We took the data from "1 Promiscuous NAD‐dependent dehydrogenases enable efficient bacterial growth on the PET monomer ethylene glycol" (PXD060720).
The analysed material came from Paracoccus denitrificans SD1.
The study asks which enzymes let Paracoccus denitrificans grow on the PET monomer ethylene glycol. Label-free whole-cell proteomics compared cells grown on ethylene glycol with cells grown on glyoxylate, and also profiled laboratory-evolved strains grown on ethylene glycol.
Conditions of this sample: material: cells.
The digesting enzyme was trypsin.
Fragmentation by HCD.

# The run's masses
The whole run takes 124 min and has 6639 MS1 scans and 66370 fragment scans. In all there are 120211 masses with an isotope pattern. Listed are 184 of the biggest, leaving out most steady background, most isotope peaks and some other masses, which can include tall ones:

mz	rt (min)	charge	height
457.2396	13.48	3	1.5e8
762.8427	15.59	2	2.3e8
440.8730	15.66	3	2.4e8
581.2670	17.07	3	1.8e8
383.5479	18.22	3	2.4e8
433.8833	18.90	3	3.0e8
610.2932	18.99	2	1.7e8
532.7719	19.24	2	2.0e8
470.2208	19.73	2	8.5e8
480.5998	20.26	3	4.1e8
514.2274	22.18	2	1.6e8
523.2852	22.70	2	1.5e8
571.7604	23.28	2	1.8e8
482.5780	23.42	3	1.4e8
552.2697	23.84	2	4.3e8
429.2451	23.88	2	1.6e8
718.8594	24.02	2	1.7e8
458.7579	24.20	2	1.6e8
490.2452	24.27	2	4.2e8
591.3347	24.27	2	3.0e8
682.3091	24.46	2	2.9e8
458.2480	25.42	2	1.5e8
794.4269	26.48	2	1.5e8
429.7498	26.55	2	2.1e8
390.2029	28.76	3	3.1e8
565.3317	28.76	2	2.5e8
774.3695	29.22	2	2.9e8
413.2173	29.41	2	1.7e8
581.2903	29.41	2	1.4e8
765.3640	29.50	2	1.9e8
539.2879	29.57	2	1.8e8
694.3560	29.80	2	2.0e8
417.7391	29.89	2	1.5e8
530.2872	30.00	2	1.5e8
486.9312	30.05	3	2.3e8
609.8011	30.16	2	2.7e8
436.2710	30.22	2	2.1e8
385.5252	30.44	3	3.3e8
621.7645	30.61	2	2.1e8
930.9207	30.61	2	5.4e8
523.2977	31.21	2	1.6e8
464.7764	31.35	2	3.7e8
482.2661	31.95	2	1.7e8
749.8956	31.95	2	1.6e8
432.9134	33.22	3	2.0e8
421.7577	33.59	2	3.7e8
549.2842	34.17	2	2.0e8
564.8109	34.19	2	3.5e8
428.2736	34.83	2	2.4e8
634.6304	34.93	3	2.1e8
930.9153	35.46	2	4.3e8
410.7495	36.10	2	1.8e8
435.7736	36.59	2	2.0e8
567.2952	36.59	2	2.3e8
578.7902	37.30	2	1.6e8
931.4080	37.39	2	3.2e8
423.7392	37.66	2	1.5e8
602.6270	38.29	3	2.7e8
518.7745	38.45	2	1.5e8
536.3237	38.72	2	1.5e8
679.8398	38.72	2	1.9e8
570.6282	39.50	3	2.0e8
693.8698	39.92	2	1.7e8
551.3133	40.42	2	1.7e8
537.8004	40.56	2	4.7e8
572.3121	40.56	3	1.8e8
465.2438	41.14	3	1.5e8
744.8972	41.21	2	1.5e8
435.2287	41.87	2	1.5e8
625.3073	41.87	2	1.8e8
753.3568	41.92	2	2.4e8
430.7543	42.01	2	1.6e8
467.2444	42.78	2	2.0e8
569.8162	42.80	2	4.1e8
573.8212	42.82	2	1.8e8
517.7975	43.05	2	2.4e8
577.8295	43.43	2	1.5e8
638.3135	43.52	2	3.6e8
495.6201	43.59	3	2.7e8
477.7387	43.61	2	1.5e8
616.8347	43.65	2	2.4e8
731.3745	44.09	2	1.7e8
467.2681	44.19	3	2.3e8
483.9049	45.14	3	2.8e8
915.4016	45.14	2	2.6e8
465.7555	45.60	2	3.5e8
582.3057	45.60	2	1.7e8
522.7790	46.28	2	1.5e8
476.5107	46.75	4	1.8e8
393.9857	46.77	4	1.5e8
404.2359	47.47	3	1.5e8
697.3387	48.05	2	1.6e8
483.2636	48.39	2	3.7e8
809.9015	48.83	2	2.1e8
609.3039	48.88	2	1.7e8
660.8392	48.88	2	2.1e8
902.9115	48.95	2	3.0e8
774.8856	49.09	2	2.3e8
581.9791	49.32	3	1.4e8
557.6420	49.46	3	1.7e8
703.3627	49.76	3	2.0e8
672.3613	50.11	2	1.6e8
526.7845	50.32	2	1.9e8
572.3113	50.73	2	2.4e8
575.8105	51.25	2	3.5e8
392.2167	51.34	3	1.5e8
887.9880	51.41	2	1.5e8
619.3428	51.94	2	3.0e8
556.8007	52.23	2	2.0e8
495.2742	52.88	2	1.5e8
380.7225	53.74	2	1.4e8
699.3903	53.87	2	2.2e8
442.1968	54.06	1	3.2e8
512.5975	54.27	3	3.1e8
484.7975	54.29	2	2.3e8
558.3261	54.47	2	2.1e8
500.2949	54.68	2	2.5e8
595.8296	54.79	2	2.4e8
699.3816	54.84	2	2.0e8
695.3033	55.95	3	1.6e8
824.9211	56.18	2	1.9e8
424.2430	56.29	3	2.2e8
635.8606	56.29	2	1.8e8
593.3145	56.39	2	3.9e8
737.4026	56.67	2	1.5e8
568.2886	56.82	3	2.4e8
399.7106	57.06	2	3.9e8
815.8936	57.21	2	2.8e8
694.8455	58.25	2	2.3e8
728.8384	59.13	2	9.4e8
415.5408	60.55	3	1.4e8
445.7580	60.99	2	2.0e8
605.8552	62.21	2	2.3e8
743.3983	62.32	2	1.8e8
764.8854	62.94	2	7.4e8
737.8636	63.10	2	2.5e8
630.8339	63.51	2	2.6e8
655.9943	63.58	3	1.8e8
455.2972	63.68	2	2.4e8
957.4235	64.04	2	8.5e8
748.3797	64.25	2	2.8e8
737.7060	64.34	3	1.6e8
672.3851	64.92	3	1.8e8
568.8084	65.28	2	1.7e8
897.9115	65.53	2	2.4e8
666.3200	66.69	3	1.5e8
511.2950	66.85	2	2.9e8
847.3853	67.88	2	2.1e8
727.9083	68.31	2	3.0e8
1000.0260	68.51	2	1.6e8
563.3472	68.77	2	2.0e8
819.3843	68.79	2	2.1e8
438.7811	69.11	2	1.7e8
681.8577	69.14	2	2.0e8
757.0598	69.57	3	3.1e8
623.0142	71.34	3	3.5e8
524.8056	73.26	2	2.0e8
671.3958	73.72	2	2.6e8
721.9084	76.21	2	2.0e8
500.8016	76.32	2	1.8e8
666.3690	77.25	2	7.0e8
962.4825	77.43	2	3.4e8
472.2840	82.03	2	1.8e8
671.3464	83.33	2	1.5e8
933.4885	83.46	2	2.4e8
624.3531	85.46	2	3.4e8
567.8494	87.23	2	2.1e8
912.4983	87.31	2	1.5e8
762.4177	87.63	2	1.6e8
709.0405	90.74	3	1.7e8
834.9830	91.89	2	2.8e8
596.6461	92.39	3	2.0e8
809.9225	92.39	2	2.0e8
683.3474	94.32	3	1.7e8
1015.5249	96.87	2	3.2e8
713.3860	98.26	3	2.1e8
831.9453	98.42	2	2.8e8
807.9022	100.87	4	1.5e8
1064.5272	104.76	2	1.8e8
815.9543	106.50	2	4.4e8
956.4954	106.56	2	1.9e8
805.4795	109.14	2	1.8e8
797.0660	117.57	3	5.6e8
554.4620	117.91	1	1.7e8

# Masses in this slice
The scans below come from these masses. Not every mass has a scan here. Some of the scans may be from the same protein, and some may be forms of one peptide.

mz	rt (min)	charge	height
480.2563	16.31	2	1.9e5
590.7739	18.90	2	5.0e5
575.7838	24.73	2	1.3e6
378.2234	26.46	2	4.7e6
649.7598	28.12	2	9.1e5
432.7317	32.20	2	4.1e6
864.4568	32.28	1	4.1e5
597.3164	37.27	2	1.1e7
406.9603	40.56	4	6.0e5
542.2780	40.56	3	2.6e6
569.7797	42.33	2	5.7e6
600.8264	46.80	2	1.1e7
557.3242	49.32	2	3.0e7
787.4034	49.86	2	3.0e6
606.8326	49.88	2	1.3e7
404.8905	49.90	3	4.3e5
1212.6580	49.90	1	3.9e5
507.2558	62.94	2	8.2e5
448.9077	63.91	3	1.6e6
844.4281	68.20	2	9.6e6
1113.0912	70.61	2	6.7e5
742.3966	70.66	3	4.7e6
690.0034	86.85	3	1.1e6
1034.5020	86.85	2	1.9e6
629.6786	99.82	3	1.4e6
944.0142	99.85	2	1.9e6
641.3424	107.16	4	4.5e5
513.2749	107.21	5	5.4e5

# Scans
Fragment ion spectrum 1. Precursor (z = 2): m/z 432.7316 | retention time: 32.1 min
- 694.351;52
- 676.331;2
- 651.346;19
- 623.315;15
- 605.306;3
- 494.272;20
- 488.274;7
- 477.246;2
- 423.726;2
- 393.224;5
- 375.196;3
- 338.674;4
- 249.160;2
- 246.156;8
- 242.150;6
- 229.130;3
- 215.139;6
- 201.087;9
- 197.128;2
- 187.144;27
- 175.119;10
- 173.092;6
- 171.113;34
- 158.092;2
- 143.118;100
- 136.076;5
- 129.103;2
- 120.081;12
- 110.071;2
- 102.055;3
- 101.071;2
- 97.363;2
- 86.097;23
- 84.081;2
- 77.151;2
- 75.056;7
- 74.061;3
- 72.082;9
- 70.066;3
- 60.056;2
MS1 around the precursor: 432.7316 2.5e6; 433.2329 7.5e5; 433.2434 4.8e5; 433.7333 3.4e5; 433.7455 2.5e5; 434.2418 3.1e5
Peak annotations: 74.061: immonium T, 86.097: immonium L/I, 102.055: immonium E, 120.081: immonium F, 143.118: a2, 158.092: y1-17, 171.113: b2, 173.092: internal AE-28, 175.119: y1, 201.087: internal AE, 229.130: y2-17, 242.150: b3, 246.156: y2, 338.674: y6-18^2+, 393.224: y3, 423.726: prec-18^2+, 477.246: y4-17, 494.272: y4, 605.306: y5-18, 623.315: y5, 694.351: y6
Suggested sequence: GIAETFAR - 99%

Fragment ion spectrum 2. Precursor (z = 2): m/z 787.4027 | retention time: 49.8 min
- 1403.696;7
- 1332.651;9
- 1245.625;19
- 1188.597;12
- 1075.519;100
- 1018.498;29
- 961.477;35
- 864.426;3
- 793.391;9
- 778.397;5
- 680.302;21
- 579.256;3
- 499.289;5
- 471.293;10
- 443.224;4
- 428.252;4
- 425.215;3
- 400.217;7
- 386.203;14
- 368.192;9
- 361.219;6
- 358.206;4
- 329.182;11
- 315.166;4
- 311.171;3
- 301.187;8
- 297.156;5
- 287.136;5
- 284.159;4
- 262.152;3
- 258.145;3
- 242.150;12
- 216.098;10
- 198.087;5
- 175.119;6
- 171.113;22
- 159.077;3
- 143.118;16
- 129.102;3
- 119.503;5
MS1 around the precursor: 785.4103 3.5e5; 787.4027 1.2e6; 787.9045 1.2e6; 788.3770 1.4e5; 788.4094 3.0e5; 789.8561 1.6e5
Peak annotations: 143.118: a2, 159.077: internal AS, 171.113: b2, 175.119: y1, 198.087: internal ASG-18, 216.098: internal ASG, 242.150: b3, 258.145: internal VAS, 262.152: y2, 301.187: a4, 311.171: b4-18, 315.166: internal VASG, 329.182: b4, 358.206: a5, 361.219: y3, 368.192: b5-18, 386.203: b5, 471.293: a6, 499.289: b6, 579.256: y5, 680.302: y6, 778.397: prec-18^2+, 793.391: y7, 864.426: y8, 961.477: y9, 1018.498: y10, 1075.519: y11, 1188.597: y12, 1245.625: y13, 1332.651: y14, 1403.696: y15
Suggested sequence: AVASGIGGPAITCDVSR - 90%

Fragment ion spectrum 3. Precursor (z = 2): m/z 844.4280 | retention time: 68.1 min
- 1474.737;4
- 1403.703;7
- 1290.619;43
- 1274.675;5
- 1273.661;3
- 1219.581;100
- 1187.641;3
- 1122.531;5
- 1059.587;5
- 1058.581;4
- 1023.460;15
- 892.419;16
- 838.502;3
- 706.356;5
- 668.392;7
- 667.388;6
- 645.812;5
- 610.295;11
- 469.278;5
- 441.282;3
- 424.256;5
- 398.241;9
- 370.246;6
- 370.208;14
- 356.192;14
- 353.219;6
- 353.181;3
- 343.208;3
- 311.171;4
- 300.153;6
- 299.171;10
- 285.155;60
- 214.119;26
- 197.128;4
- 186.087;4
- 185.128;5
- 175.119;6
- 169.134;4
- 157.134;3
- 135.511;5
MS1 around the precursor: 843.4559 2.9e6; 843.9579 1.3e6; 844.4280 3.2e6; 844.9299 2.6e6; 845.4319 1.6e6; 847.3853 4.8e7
Peak annotations: 157.134: internal AI-28, 169.134: internal PV-28, 175.119: y1, 185.128: internal AI, 186.087: internal NA, 197.128: internal PV, 214.119: b2, 285.155: b3, 299.171: internal NAI, 353.219: internal AIAP, 370.208: internal NAIA, 370.246: a4, 398.241: b4, 441.282: a5, 469.278: b5, 610.295: y11^2+, 645.812: y12^2+, 706.356: y6, 892.419: y8, 1023.460: y9, 1122.531: y10, 1219.581: y11, 1290.619: y12, 1403.703: y13, 1474.737: y14
Suggested sequence: VNAIAPVMGETGMLER - 99%

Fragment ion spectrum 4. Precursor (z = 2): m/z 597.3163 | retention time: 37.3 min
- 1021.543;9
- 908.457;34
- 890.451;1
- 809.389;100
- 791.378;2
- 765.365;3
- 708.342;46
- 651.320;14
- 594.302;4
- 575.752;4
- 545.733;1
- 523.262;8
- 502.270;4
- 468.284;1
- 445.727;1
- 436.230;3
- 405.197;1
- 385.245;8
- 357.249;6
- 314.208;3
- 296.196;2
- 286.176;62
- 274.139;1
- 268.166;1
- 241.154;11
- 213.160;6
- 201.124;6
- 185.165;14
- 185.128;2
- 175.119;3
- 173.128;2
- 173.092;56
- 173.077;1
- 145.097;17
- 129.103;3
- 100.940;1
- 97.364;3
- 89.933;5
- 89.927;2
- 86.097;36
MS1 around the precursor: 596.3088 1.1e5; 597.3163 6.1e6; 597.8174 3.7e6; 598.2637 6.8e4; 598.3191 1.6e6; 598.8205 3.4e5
Peak annotations: 86.097: immonium L/I, 145.097: a2, 173.092: b2, 173.128: internal VT-28, 175.119: y1, 185.128: internal AL, 185.165: internal LV-28, 201.124: internal VT, 213.160: internal LV, 268.166: b3-18, 286.176: b3, 296.196: internal LVT-18, 314.208: internal LVT, 357.249: a4, 385.245: b4, 405.197: y9^2+, 436.230: y4, 445.727: y10-18^2+, 468.284: b5-18, 502.270: y11-18^2+, 523.262: y5, 594.302: y6, 651.320: y7, 708.342: y8, 791.378: y9-18, 809.389: y9, 890.451: y10-18, 908.457: y10, 1021.543: y11
Suggested sequence: TALVTGGASGFGR - 99%

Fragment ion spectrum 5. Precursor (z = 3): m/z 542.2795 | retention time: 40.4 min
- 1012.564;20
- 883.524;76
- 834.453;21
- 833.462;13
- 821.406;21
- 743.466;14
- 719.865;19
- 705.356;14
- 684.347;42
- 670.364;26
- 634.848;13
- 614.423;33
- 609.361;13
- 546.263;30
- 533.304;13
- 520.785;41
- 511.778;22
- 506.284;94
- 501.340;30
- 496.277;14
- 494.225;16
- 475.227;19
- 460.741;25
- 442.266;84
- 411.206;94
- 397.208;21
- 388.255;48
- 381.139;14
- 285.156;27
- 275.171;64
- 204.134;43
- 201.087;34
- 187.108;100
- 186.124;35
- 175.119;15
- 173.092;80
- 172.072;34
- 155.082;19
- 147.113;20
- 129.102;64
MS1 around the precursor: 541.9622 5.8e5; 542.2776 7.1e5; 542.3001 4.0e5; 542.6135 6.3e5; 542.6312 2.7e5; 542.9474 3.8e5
Peak annotations: 187.108: y2, 411.206: b7^2+, 460.741: b8^2+, 684.347: b6, 705.356: y7, 719.865: b13^2+, 821.406: b7
Suggested sequence: RFPGPEHVFGEGKPA - 90%

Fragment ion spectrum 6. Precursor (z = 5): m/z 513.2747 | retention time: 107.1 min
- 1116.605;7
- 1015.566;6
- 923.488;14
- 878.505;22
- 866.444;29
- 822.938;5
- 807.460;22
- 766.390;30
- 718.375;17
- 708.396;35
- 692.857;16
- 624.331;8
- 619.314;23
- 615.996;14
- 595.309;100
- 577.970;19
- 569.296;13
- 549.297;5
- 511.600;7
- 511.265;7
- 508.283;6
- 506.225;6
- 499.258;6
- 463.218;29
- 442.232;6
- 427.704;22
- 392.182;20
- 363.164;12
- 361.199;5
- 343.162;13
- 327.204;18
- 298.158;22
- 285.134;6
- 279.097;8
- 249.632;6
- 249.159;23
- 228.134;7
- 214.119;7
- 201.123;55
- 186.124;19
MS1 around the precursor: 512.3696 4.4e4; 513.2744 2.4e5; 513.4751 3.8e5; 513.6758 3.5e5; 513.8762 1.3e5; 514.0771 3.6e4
Peak annotations: 186.124: internal NV-28, 201.123: internal LS, 214.119: internal NV, 228.134: internal IN, 249.159: a2, 249.632: y3^2+, 279.097: internal YD, 285.134: internal FH, 298.158: y4^2+, 327.204: internal INV, 343.162: internal DIN, 361.199: y2, 392.182: b3, 442.232: internal DINV, 506.225: internal YDIN, 508.283: y8^2+, 511.265: y12^3+, 511.600: y12^3+ isotope, 577.970: y14^3+, 595.309: y4, 619.314: b5, 624.331: y10^2+, 692.857: y11^2+, 708.396: y5, 718.375: b6, 766.390: y12^2+, 807.460: y6, 822.938: y13^2+, 866.444: y14^2+, 878.505: y7, 1015.566: y8, 1116.605: y9
Suggested sequence: IYDINVLSIFHMTHAVLPHWR - 99%

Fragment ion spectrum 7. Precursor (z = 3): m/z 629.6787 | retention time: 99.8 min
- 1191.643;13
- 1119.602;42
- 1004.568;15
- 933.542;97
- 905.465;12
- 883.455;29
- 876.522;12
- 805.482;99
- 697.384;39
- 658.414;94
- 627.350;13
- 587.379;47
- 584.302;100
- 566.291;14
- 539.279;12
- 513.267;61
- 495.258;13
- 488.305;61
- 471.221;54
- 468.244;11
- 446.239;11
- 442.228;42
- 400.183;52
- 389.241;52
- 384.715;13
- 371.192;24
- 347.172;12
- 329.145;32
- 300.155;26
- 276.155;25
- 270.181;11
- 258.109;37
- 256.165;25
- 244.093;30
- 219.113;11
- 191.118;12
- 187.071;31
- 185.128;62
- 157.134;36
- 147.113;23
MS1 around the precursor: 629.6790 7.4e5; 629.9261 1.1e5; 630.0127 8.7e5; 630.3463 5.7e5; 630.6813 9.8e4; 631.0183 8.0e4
Peak annotations: 147.113: y1, 157.134: a2, 185.128: b2, 187.071: internal AD, 191.118: internal AF-28, 219.113: internal AF, 244.093: internal DAG, 256.165: b3, 258.109: internal AAD, 270.181: internal AVV, 276.155: y2, 300.155: internal LAD, 329.145: internal AADA, 347.172: internal AGAF, 371.192: b4, 389.241: y3, 442.228: b5, 488.305: y4, 495.258: b6-18, 513.267: b6, 566.291: b7-18, 584.302: b7, 587.379: y5, 658.414: y6, 697.384: b8, 805.482: y7, 876.522: y8, 883.455: b10, 933.542: y9, 1004.568: y10, 1119.602: y11
Suggested sequence: IAADAAALADAGAFAVVLEK - 99%

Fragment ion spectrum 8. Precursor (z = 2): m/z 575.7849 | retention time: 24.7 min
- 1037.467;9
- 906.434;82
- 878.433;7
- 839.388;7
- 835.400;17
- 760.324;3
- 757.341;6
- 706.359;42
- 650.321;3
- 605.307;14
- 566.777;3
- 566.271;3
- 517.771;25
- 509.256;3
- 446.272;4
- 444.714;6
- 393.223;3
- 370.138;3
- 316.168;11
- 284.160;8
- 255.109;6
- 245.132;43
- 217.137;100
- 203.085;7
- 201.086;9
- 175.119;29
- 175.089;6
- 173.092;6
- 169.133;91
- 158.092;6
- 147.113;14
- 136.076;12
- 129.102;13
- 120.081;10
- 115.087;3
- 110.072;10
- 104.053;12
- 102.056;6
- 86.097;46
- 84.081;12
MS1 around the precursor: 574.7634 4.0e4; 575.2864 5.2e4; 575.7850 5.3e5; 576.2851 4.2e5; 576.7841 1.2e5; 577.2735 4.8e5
Peak annotations: 84.081: immonium K-17, 86.097: immonium L/I, 102.056: immonium E, 104.053: immonium M, 129.102: y1-18, 147.113: y1, 173.092: internal AE-28, 175.089: internal MA-28, 201.086: internal AE, 203.085: internal MA, 217.137: a2, 245.132: b2, 316.168: b3, 444.714: y9-18^2+, 566.777: prec-18^2+, 605.307: y6, 706.359: y7, 835.400: y8, 906.434: y9, 1037.467: y10
Suggested sequence: LMAETGCQAVK - 90%

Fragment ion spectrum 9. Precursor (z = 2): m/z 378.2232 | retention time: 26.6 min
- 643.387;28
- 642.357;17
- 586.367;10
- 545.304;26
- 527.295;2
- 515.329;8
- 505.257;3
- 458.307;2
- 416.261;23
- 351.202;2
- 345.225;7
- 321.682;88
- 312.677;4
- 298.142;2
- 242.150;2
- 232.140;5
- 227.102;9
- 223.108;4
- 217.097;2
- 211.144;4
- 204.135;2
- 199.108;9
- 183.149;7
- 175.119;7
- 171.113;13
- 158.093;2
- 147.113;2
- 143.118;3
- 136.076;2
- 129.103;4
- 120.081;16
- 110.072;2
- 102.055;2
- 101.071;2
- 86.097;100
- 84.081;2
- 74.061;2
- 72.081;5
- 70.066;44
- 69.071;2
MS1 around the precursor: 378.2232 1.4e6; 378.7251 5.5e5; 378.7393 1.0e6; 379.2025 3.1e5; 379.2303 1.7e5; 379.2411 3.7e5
Peak annotations: 70.066: immonium P, 86.097: immonium L/I, 102.055: immonium E, 143.118: internal LG-28, 158.093: y1-17, 171.113: internal LG, 175.119: y1, 183.149: a2, 199.108: internal PE-28, 211.144: b2, 227.102: internal PE, 232.140: y2, 242.150: internal ALG, 298.142: internal PEA, 312.677: y6-18^2+, 321.682: y6^2+, 345.225: y3, 416.261: y4, 527.295: y5-18, 545.304: y5, 642.357: y6
Suggested sequence: LPEALGR - 85%; else IPEAIGR - 15%

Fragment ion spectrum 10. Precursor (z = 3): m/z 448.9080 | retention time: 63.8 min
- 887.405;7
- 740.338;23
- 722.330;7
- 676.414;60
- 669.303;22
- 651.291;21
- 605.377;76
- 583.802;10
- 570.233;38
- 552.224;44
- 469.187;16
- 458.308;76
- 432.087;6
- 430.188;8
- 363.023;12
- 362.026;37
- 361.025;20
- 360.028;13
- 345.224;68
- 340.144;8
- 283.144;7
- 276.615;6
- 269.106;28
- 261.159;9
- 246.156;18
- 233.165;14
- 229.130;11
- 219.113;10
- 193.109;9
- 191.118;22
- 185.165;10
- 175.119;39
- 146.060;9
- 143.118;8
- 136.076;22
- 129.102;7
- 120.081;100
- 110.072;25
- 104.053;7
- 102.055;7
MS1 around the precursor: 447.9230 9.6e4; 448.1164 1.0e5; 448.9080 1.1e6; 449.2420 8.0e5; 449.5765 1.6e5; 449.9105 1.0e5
Peak annotations: 102.055: immonium E, 104.053: immonium M, 110.072: immonium H, 120.081: immonium F, 175.119: y1, 191.118: internal AF-28, 219.113: internal AF, 229.130: y2-17, 233.165: internal FL-28, 246.156: y2, 261.159: internal FL, 269.106: b2, 276.615: b5-18^2+, 340.144: b3, 345.224: y3, 458.308: y4, 469.187: b4, 552.224: b5-18, 570.233: b5, 605.377: y5, 651.291: b6-18, 669.303: b6, 676.414: y6, 722.330: b7-18, 740.338: b7, 887.405: b8
Suggested sequence: HMAETVAFLVAR - 99%

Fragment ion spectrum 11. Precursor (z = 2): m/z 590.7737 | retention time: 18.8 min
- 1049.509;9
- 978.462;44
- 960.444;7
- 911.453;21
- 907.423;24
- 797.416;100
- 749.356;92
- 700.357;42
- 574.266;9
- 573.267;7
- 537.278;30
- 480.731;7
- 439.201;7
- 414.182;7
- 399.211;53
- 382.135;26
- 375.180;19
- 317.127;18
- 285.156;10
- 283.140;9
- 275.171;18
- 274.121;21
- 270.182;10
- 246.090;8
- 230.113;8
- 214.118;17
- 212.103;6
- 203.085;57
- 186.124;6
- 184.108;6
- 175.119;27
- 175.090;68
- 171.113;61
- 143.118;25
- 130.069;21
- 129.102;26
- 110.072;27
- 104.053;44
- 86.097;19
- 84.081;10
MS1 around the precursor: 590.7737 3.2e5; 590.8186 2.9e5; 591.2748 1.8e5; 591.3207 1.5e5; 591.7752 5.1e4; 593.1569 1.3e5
Peak annotations: 104.053: immonium M, 175.090: a2, 175.119: y1, 203.085: b2, 212.103: internal AGT-18, 230.113: internal AGT, 274.121: b3, 375.180: y6^2+, 414.182: b5-18, 480.731: y9-18^2+, 537.278: y4, 749.356: y6, 907.423: y8, 960.444: y9-18, 978.462: y9, 1049.509: y10
Suggested sequence: MAAGTPDYAQR - 99%
Probable second peptide in the scan: VAVNPPGQAAEK, charge 2, m/z 590.82; its peaks: 171.113: b2, 270.182: b3, 700.357: y7, 797.416: y8, 911.453: y9

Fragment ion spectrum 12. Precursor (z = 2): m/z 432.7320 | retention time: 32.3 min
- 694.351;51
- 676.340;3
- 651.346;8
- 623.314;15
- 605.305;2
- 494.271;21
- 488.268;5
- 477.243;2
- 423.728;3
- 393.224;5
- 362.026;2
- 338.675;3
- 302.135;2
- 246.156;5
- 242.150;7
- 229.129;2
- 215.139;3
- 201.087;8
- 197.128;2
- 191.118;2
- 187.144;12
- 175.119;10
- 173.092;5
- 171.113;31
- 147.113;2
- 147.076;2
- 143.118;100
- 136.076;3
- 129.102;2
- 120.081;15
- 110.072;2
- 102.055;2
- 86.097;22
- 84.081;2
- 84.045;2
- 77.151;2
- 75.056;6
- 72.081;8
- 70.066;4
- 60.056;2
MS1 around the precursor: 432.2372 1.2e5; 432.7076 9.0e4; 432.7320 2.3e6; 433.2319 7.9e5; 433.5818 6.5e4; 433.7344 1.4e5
The same precursor as scan 1 and at about the same time. The peaks in common include scan 1's b2, b3, y1, y2, y3, y4, y5 and y6.
Peak annotations: 84.045: immonium E-18, 86.097: immonium L/I, 102.055: immonium E, 120.081: immonium F, 143.118: a2, 171.113: b2, 173.092: internal AE-28, 175.119: y1, 201.087: internal AE, 229.129: y2-17, 242.150: b3, 246.156: y2, 302.135: internal AET, 338.675: y6-18^2+, 393.224: y3, 423.728: prec-18^2+, 477.243: y4-17, 494.271: y4, 605.305: y5-18, 623.314: y5, 676.340: y6-18, 694.351: y6
Suggested sequence: GIAETFAR - 99%

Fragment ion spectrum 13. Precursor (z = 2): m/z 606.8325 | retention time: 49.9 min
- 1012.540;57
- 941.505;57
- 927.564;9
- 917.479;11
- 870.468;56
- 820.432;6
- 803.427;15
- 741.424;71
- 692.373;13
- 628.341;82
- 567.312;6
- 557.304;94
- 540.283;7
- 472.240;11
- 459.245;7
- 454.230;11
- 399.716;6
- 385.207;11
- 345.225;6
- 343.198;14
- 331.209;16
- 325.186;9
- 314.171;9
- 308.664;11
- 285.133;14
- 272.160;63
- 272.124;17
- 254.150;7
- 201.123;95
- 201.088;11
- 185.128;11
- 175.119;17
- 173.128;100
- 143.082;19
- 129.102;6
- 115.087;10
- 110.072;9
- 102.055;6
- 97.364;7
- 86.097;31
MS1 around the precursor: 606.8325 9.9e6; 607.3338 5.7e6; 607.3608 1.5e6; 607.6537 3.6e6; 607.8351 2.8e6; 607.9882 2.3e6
Peak annotations: 86.097: immonium L/I, 102.055: immonium E, 115.087: internal AA-28, 143.082: internal AA, 173.128: a2, 175.119: y1, 185.128: internal LA, 201.088: internal AE, 201.123: b2, 254.150: b3-18, 272.124: internal AAE, 272.160: b3, 314.171: internal AEL, 325.186: b4-18, 331.209: y3, 343.198: b4, 385.207: internal LAAE, 454.230: b5-18, 472.240: b5, 557.304: y5, 567.312: b6-18, 628.341: y6, 741.424: y7, 870.468: y8, 941.505: y9, 1012.540: y10
Suggested sequence: SLAAELAPEGVR - 99%
Probable second peptide in the scan: HLVHEVTSPQAFEGLR, charge 3, m/z 607.32; its peaks: 345.225: y3, 692.373: y6, 820.432: y7, 917.479: y8

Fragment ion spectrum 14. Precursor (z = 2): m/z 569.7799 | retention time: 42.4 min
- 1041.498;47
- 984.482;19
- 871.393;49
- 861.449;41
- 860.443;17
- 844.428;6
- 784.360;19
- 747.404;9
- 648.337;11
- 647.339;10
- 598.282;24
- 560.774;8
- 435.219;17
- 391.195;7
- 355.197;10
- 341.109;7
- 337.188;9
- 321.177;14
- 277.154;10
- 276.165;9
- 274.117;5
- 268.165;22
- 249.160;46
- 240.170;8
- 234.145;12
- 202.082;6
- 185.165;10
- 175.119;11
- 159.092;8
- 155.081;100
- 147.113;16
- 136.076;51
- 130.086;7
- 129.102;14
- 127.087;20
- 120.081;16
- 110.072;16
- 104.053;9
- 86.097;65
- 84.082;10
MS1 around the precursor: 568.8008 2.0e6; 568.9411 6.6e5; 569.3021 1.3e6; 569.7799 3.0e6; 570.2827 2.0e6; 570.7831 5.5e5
Peak annotations: 84.082: immonium K-17, 86.097: immonium L/I, 127.087: a2, 129.102: y1-18, 130.086: y1-17, 136.076: immonium Y, 147.113: y1, 155.081: b2, 159.092: immonium W, 202.082: internal NS, 234.145: y2, 240.170: a3, 268.165: b3, 274.117: internal SW, 321.177: y3, 337.188: b4-18, 355.197: b4, 435.219: y4, 560.774: prec-18^2+, 598.282: y5, 784.360: y6, 871.393: y7, 984.482: y8, 1041.498: y9
Suggested sequence: PGLSWYNSSK - 99%

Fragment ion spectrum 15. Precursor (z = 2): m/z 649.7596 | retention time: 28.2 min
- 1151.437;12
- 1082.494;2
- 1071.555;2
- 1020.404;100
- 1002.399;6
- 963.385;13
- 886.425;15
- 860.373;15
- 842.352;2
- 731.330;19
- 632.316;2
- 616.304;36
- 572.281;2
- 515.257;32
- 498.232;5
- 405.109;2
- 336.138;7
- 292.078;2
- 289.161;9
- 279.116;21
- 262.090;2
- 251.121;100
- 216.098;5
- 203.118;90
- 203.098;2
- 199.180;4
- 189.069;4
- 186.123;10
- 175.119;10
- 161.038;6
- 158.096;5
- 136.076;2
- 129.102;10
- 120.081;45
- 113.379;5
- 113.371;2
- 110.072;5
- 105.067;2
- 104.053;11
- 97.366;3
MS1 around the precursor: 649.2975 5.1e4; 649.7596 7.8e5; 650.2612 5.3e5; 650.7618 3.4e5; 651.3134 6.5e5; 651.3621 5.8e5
Peak annotations: 104.053: immonium M, 120.081: immonium F, 161.038: internal GC, 175.119: y1, 189.069: internal MG, 251.121: a2, 279.116: b2, 289.161: y2, 292.078: internal MGC, 336.138: b3, 405.109: internal GCED, 498.232: y4-17, 515.257: y4, 616.304: y5, 731.330: y6, 860.373: y7, 963.385: y8, 1002.399: y9-18, 1020.404: y9, 1151.437: y10
Suggested sequence: FMGCEDTPENR - 90%

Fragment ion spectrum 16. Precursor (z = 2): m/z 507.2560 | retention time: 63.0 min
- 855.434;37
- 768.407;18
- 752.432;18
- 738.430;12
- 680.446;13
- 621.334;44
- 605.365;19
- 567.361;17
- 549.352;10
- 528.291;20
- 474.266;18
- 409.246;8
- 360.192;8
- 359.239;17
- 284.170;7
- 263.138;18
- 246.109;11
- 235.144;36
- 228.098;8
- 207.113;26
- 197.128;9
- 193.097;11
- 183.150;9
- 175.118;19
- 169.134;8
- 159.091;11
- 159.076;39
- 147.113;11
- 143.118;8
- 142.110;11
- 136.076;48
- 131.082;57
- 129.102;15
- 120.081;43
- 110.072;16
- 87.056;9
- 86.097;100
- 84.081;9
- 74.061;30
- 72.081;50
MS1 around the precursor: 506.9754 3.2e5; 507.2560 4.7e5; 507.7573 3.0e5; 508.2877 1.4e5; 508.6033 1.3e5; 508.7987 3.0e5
Peak annotations: 86.097: immonium L/I, 120.081: immonium F, 131.082: a2, 159.076: b2, 175.118: y1, 228.098: b3-18, 246.109: b3, 359.239: y3, 474.266: y4, 621.334: y5, 768.407: y6, 855.434: y7
Suggested sequence: SASFFDAIR - 99%

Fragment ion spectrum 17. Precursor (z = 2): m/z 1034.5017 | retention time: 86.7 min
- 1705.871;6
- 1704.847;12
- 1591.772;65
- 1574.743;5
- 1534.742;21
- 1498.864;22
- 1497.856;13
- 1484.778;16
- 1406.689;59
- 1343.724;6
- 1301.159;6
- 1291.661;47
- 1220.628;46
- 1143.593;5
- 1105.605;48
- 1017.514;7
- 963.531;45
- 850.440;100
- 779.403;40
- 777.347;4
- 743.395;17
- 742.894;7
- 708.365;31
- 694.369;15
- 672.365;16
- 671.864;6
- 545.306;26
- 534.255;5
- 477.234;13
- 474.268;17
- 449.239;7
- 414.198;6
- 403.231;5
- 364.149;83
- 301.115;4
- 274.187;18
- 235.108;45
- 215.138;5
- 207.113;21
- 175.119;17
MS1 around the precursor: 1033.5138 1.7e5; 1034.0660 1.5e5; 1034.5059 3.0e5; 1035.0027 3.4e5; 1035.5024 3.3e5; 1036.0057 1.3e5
Peak annotations: 175.119: y1, 207.113: a2, 235.108: b2, 274.187: y2, 301.115: internal GQD, 364.149: b3, 403.231: y3, 414.198: internal LGQD, 449.239: a4, 474.268: y4, 477.234: b4, 534.255: b5, 545.306: y5, 708.365: y6, 777.347: b7, 779.403: y7, 850.440: y8, 963.531: y9, 1105.605: y11, 1220.628: y12, 1291.661: y13, 1406.689: y14, 1534.742: y15, 1574.743: y16-17, 1591.772: y16, 1704.847: y17
Suggested sequence: YAELGQDADAAIAAYAAEVR - 99%

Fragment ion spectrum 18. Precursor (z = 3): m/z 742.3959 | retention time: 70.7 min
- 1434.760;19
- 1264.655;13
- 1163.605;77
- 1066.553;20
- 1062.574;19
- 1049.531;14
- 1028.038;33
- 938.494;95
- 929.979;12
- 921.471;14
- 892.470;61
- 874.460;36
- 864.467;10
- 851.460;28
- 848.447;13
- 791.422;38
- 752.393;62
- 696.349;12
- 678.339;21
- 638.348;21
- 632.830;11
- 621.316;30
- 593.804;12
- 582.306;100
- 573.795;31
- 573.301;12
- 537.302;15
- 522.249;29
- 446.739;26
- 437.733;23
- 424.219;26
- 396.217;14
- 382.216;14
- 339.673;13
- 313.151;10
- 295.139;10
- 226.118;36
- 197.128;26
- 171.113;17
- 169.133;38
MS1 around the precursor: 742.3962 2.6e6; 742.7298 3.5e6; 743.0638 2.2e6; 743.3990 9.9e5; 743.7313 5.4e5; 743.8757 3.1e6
Peak annotations: 169.133: internal PV-28, 171.113: b2, 197.128: internal PV, 226.118: internal PQ, 295.139: internal PQS-18, 313.151: internal PQS, 396.217: b8^2+, 424.219: y4, 522.249: internal PVMGH, 537.302: y5, 573.301: y11-18^2+, 573.795: y11-17^2+, 582.306: y11^2+, 621.316: internal PVMGHV, 632.830: y12^2+, 638.348: y6, 752.393: y7, 791.422: b8, 848.447: b9, 851.460: y8, 921.471: y9-17, 938.494: y9, 1028.038: y20^2+, 1049.531: y10-17, 1062.574: b11, 1066.553: y10, 1163.605: y11, 1264.655: y12, 1434.760: y14
Suggested sequence: GIPVMGHVGLTPQSVNTLGGYK - 99%

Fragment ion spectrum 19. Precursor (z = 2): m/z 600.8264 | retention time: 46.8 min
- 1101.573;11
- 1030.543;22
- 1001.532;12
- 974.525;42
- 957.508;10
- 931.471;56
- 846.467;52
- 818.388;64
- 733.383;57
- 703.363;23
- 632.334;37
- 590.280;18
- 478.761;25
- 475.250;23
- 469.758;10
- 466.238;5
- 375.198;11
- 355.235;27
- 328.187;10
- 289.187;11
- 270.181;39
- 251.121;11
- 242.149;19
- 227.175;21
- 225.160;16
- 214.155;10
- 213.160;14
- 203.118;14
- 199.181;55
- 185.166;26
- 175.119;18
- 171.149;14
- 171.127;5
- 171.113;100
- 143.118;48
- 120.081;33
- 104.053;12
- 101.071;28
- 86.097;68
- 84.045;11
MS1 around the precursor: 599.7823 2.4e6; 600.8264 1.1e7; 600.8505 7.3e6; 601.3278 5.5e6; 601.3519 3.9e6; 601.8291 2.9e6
Peak annotations: 84.045: immonium E-18, 86.097: immonium L/I, 143.118: a2, 171.113: b2, 185.166: internal VL-28, 213.160: internal VL, 270.181: b3, 289.187: y3, 328.187: internal VLD, 466.238: y9^2+, 475.250: y5, 590.280: y6, 703.363: y7, 818.388: y8, 931.471: y9, 1030.543: y10, 1101.573: y11
Suggested sequence: VAVLDIDGEAAK - 99%
Probable second peptide in the scan: LIQLTGTVAER, charge 2, m/z 600.85; its peaks: 175.119: y1, 227.175: b2, 355.235: b3, 375.198: y3, 632.334: y6, 733.383: y7, 846.467: y8, 974.525: y9

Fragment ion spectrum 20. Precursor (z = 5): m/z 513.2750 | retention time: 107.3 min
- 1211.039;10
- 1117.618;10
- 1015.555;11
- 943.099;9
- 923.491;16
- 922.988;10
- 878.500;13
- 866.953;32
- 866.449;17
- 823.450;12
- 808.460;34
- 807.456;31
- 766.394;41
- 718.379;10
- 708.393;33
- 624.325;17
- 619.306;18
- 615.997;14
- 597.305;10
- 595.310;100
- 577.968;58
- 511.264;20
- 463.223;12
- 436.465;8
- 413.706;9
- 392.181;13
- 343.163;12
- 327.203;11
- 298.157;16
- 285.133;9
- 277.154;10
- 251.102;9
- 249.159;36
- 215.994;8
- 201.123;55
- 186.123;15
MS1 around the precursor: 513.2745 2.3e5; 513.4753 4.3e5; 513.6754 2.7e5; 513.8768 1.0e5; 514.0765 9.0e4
Same precursor as scan 6 and at about the same time. The peaks in common include scan 6's y6, y7, y8, y10^2+, y12^2+, y12^3+, y14^2+ and y14^3+.
Peak annotations: 201.123: internal LS, 249.159: a2, 277.154: b2, 285.133: internal FH, 298.157: y4^2+, 327.203: internal INV, 343.163: internal DIN, 392.181: b3, 511.264: y12^3+, 577.968: y14^3+, 595.310: y4, 619.306: b5, 624.325: y10^2+, 708.393: y5, 718.379: b6, 766.394: y12^2+, 807.456: y6, 866.449: y14^2+, 866.953: y14^2+ isotope, 878.500: y7, 922.988: y15^2+, 923.491: y15^2+ isotope, 1015.555: y8
Suggested sequence: IYDINVLSIFHMTHAVLPHWR - 99%

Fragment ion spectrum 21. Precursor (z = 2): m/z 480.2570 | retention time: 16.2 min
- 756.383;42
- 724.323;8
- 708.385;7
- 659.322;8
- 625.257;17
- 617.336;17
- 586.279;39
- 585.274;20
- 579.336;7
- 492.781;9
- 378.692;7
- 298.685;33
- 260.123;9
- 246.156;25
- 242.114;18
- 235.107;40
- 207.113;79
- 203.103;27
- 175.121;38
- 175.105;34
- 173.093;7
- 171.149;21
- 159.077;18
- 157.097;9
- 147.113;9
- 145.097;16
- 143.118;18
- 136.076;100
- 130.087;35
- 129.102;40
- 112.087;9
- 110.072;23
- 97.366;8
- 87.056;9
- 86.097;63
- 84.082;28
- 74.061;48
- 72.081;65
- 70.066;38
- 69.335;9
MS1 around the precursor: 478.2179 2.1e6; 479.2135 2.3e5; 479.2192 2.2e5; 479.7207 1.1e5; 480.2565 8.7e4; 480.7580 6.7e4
Peak annotations: no ion series assigned
Suggested sequence: not identified

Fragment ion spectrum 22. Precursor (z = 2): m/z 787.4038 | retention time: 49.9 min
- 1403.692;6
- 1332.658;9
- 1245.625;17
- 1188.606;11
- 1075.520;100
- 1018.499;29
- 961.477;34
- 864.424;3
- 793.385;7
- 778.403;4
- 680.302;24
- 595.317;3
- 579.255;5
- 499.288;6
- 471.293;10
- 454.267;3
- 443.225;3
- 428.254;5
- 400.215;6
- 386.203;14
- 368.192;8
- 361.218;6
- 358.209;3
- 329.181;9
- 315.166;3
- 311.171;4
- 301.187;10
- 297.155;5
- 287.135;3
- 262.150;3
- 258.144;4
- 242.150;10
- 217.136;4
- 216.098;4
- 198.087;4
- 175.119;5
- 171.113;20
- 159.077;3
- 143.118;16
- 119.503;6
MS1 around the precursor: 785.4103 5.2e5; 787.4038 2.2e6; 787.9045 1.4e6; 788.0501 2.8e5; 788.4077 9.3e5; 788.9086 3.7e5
The same precursor as scan 2 and at about the same time. Recurring here: scan 2's y8, y9, y10, y11, y12, y13, y14 and y15.
Peak annotations: 143.118: a2, 159.077: internal AS, 171.113: b2, 175.119: y1, 198.087: internal ASG-18, 216.098: internal ASG, 242.150: b3, 258.144: internal VAS, 262.150: y2, 301.187: a4, 311.171: b4-18, 315.166: internal VASG, 329.181: b4, 358.209: a5, 361.218: y3, 368.192: b5-18, 386.203: b5, 471.293: a6, 499.288: b6, 579.255: y5, 595.317: b8-18, 680.302: y6, 778.403: prec-18^2+, 793.385: y7, 864.424: y8, 961.477: y9, 1018.499: y10, 1075.520: y11, 1188.606: y12, 1245.625: y13, 1332.658: y14, 1403.692: y15
Suggested sequence: AVASGIGGPAITCDVSR - 90%

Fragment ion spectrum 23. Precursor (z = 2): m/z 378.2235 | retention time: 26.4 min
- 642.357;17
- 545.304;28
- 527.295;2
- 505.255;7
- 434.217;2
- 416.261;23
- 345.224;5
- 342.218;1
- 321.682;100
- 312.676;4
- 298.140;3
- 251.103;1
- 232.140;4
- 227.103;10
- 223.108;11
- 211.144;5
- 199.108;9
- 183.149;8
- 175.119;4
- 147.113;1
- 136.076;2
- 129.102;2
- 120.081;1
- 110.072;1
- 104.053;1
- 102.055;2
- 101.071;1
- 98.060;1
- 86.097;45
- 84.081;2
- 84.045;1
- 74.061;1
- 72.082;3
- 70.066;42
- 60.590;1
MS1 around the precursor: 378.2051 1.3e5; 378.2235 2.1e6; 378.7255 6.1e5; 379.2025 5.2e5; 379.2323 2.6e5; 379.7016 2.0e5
The same precursor as scan 9 and at about the same time. The peaks in common include scan 9's b2, y1, y2, y3, y4, y5, y6 and y6^2+.
Peak annotations: 70.066: immonium P, 84.045: immonium E-18, 86.097: immonium L/I, 102.055: immonium E, 175.119: y1, 183.149: a2, 199.108: internal PE-28, 211.144: b2, 227.103: internal PE, 232.140: y2, 298.140: internal PEA, 312.676: y6-18^2+, 321.682: y6^2+, 345.224: y3, 416.261: y4, 527.295: y5-18, 545.304: y5, 642.357: y6
Suggested sequence: LPEALGR - 85%; else IPEAIGR - 15%

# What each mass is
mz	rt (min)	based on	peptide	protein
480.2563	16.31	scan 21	unassigned	-
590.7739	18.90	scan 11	MAAGTPDYAQR	Glycogen debranching enzyme GlgX (A1BAE5)
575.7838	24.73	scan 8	LMAETGCQAVK	panB
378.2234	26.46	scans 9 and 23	LPEALGR	panB
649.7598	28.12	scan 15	FMGCEDTPENR	Short-chain dehydrogenase/reductase SDR (A1B1G6)
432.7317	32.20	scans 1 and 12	GIAETFAR	Short-chain dehydrogenase/reductase SDR (A1B1G6)
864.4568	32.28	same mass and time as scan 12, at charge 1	GIAETFAR	Short-chain dehydrogenase/reductase SDR (A1B1G6)
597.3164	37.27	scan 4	TALVTGGASGFGR	Short-chain dehydrogenase/reductase SDR (A1B1G6)
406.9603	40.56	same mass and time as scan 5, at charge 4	RFPGPEHVFGEGKPA	panB
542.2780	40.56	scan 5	RFPGPEHVFGEGKPA	panB
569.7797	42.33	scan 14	PGLSWYNSSK	Short-chain dehydrogenase/reductase SDR (A1B1G6)
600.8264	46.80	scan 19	VAVLDIDGEAAK	Short-chain dehydrogenase/reductase SDR (A1B1G6)
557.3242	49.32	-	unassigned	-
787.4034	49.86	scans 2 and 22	AVASGIGGPAITCDVSR	Short-chain dehydrogenase/reductase SDR (A1B1G6)
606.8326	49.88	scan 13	SLAAELAPEGVR	Short-chain dehydrogenase/reductase SDR (A1B1G6)
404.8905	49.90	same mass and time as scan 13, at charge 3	SLAAELAPEGVR	Short-chain dehydrogenase/reductase SDR (A1B1G6)
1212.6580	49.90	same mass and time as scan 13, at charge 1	SLAAELAPEGVR	Short-chain dehydrogenase/reductase SDR (A1B1G6)
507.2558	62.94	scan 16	SASFFDAIR	Glycogen debranching enzyme GlgX (A1BAE5)
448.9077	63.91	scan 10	HMAETVAFLVAR	panB
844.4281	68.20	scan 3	VNAIAPVMGETGMLER	Short-chain dehydrogenase/reductase SDR (A1B1G6)
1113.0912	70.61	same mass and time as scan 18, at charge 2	GIPVMGHVGLTPQSVNTLGGYK	panB
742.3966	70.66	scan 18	GIPVMGHVGLTPQSVNTLGGYK	panB
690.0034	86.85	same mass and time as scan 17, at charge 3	YAELGQDADAAIAAYAAEVR	panB
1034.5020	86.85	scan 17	YAELGQDADAAIAAYAAEVR	panB
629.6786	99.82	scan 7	IAADAAALADAGAFAVVLEK	panB
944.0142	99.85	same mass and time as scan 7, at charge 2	IAADAAALADAGAFAVVLEK	panB
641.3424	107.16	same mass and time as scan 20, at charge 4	IYDINVLSIFHMTHAVLPHWR	Short-chain dehydrogenase/reductase SDR (A1B1G6)
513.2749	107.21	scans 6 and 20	IYDINVLSIFHMTHAVLPHWR	Short-chain dehydrogenase/reductase SDR (A1B1G6)

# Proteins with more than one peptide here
- Scans 1, 2, 3, 4, 6, 12, 13, 14, 15, 19, 20 and 22: 9 peptides of Short-chain dehydrogenase/reductase SDR (Pden_1255, A1B1G6). These scans cover residues 7-27, 32-60, 105-125, 145-154 and 163-201 of its 247 residues.
- Scans 5, 7, 8, 9, 10, 17, 18 and 23: 7 peptides of 3-methyl-2-oxobutanoate hydroxymethyltransferase (panB, A1B2L0). These scans cover residues 109-119, 125-158, 170-196, 240-259 and 262-276 of its 276 residues.
- Scans 11 and 16: 2 peptides of Glycogen debranching enzyme GlgX (Pden_4425, A1BAE5). These scans cover residues 360-368 and 622-632 of its 697 residues.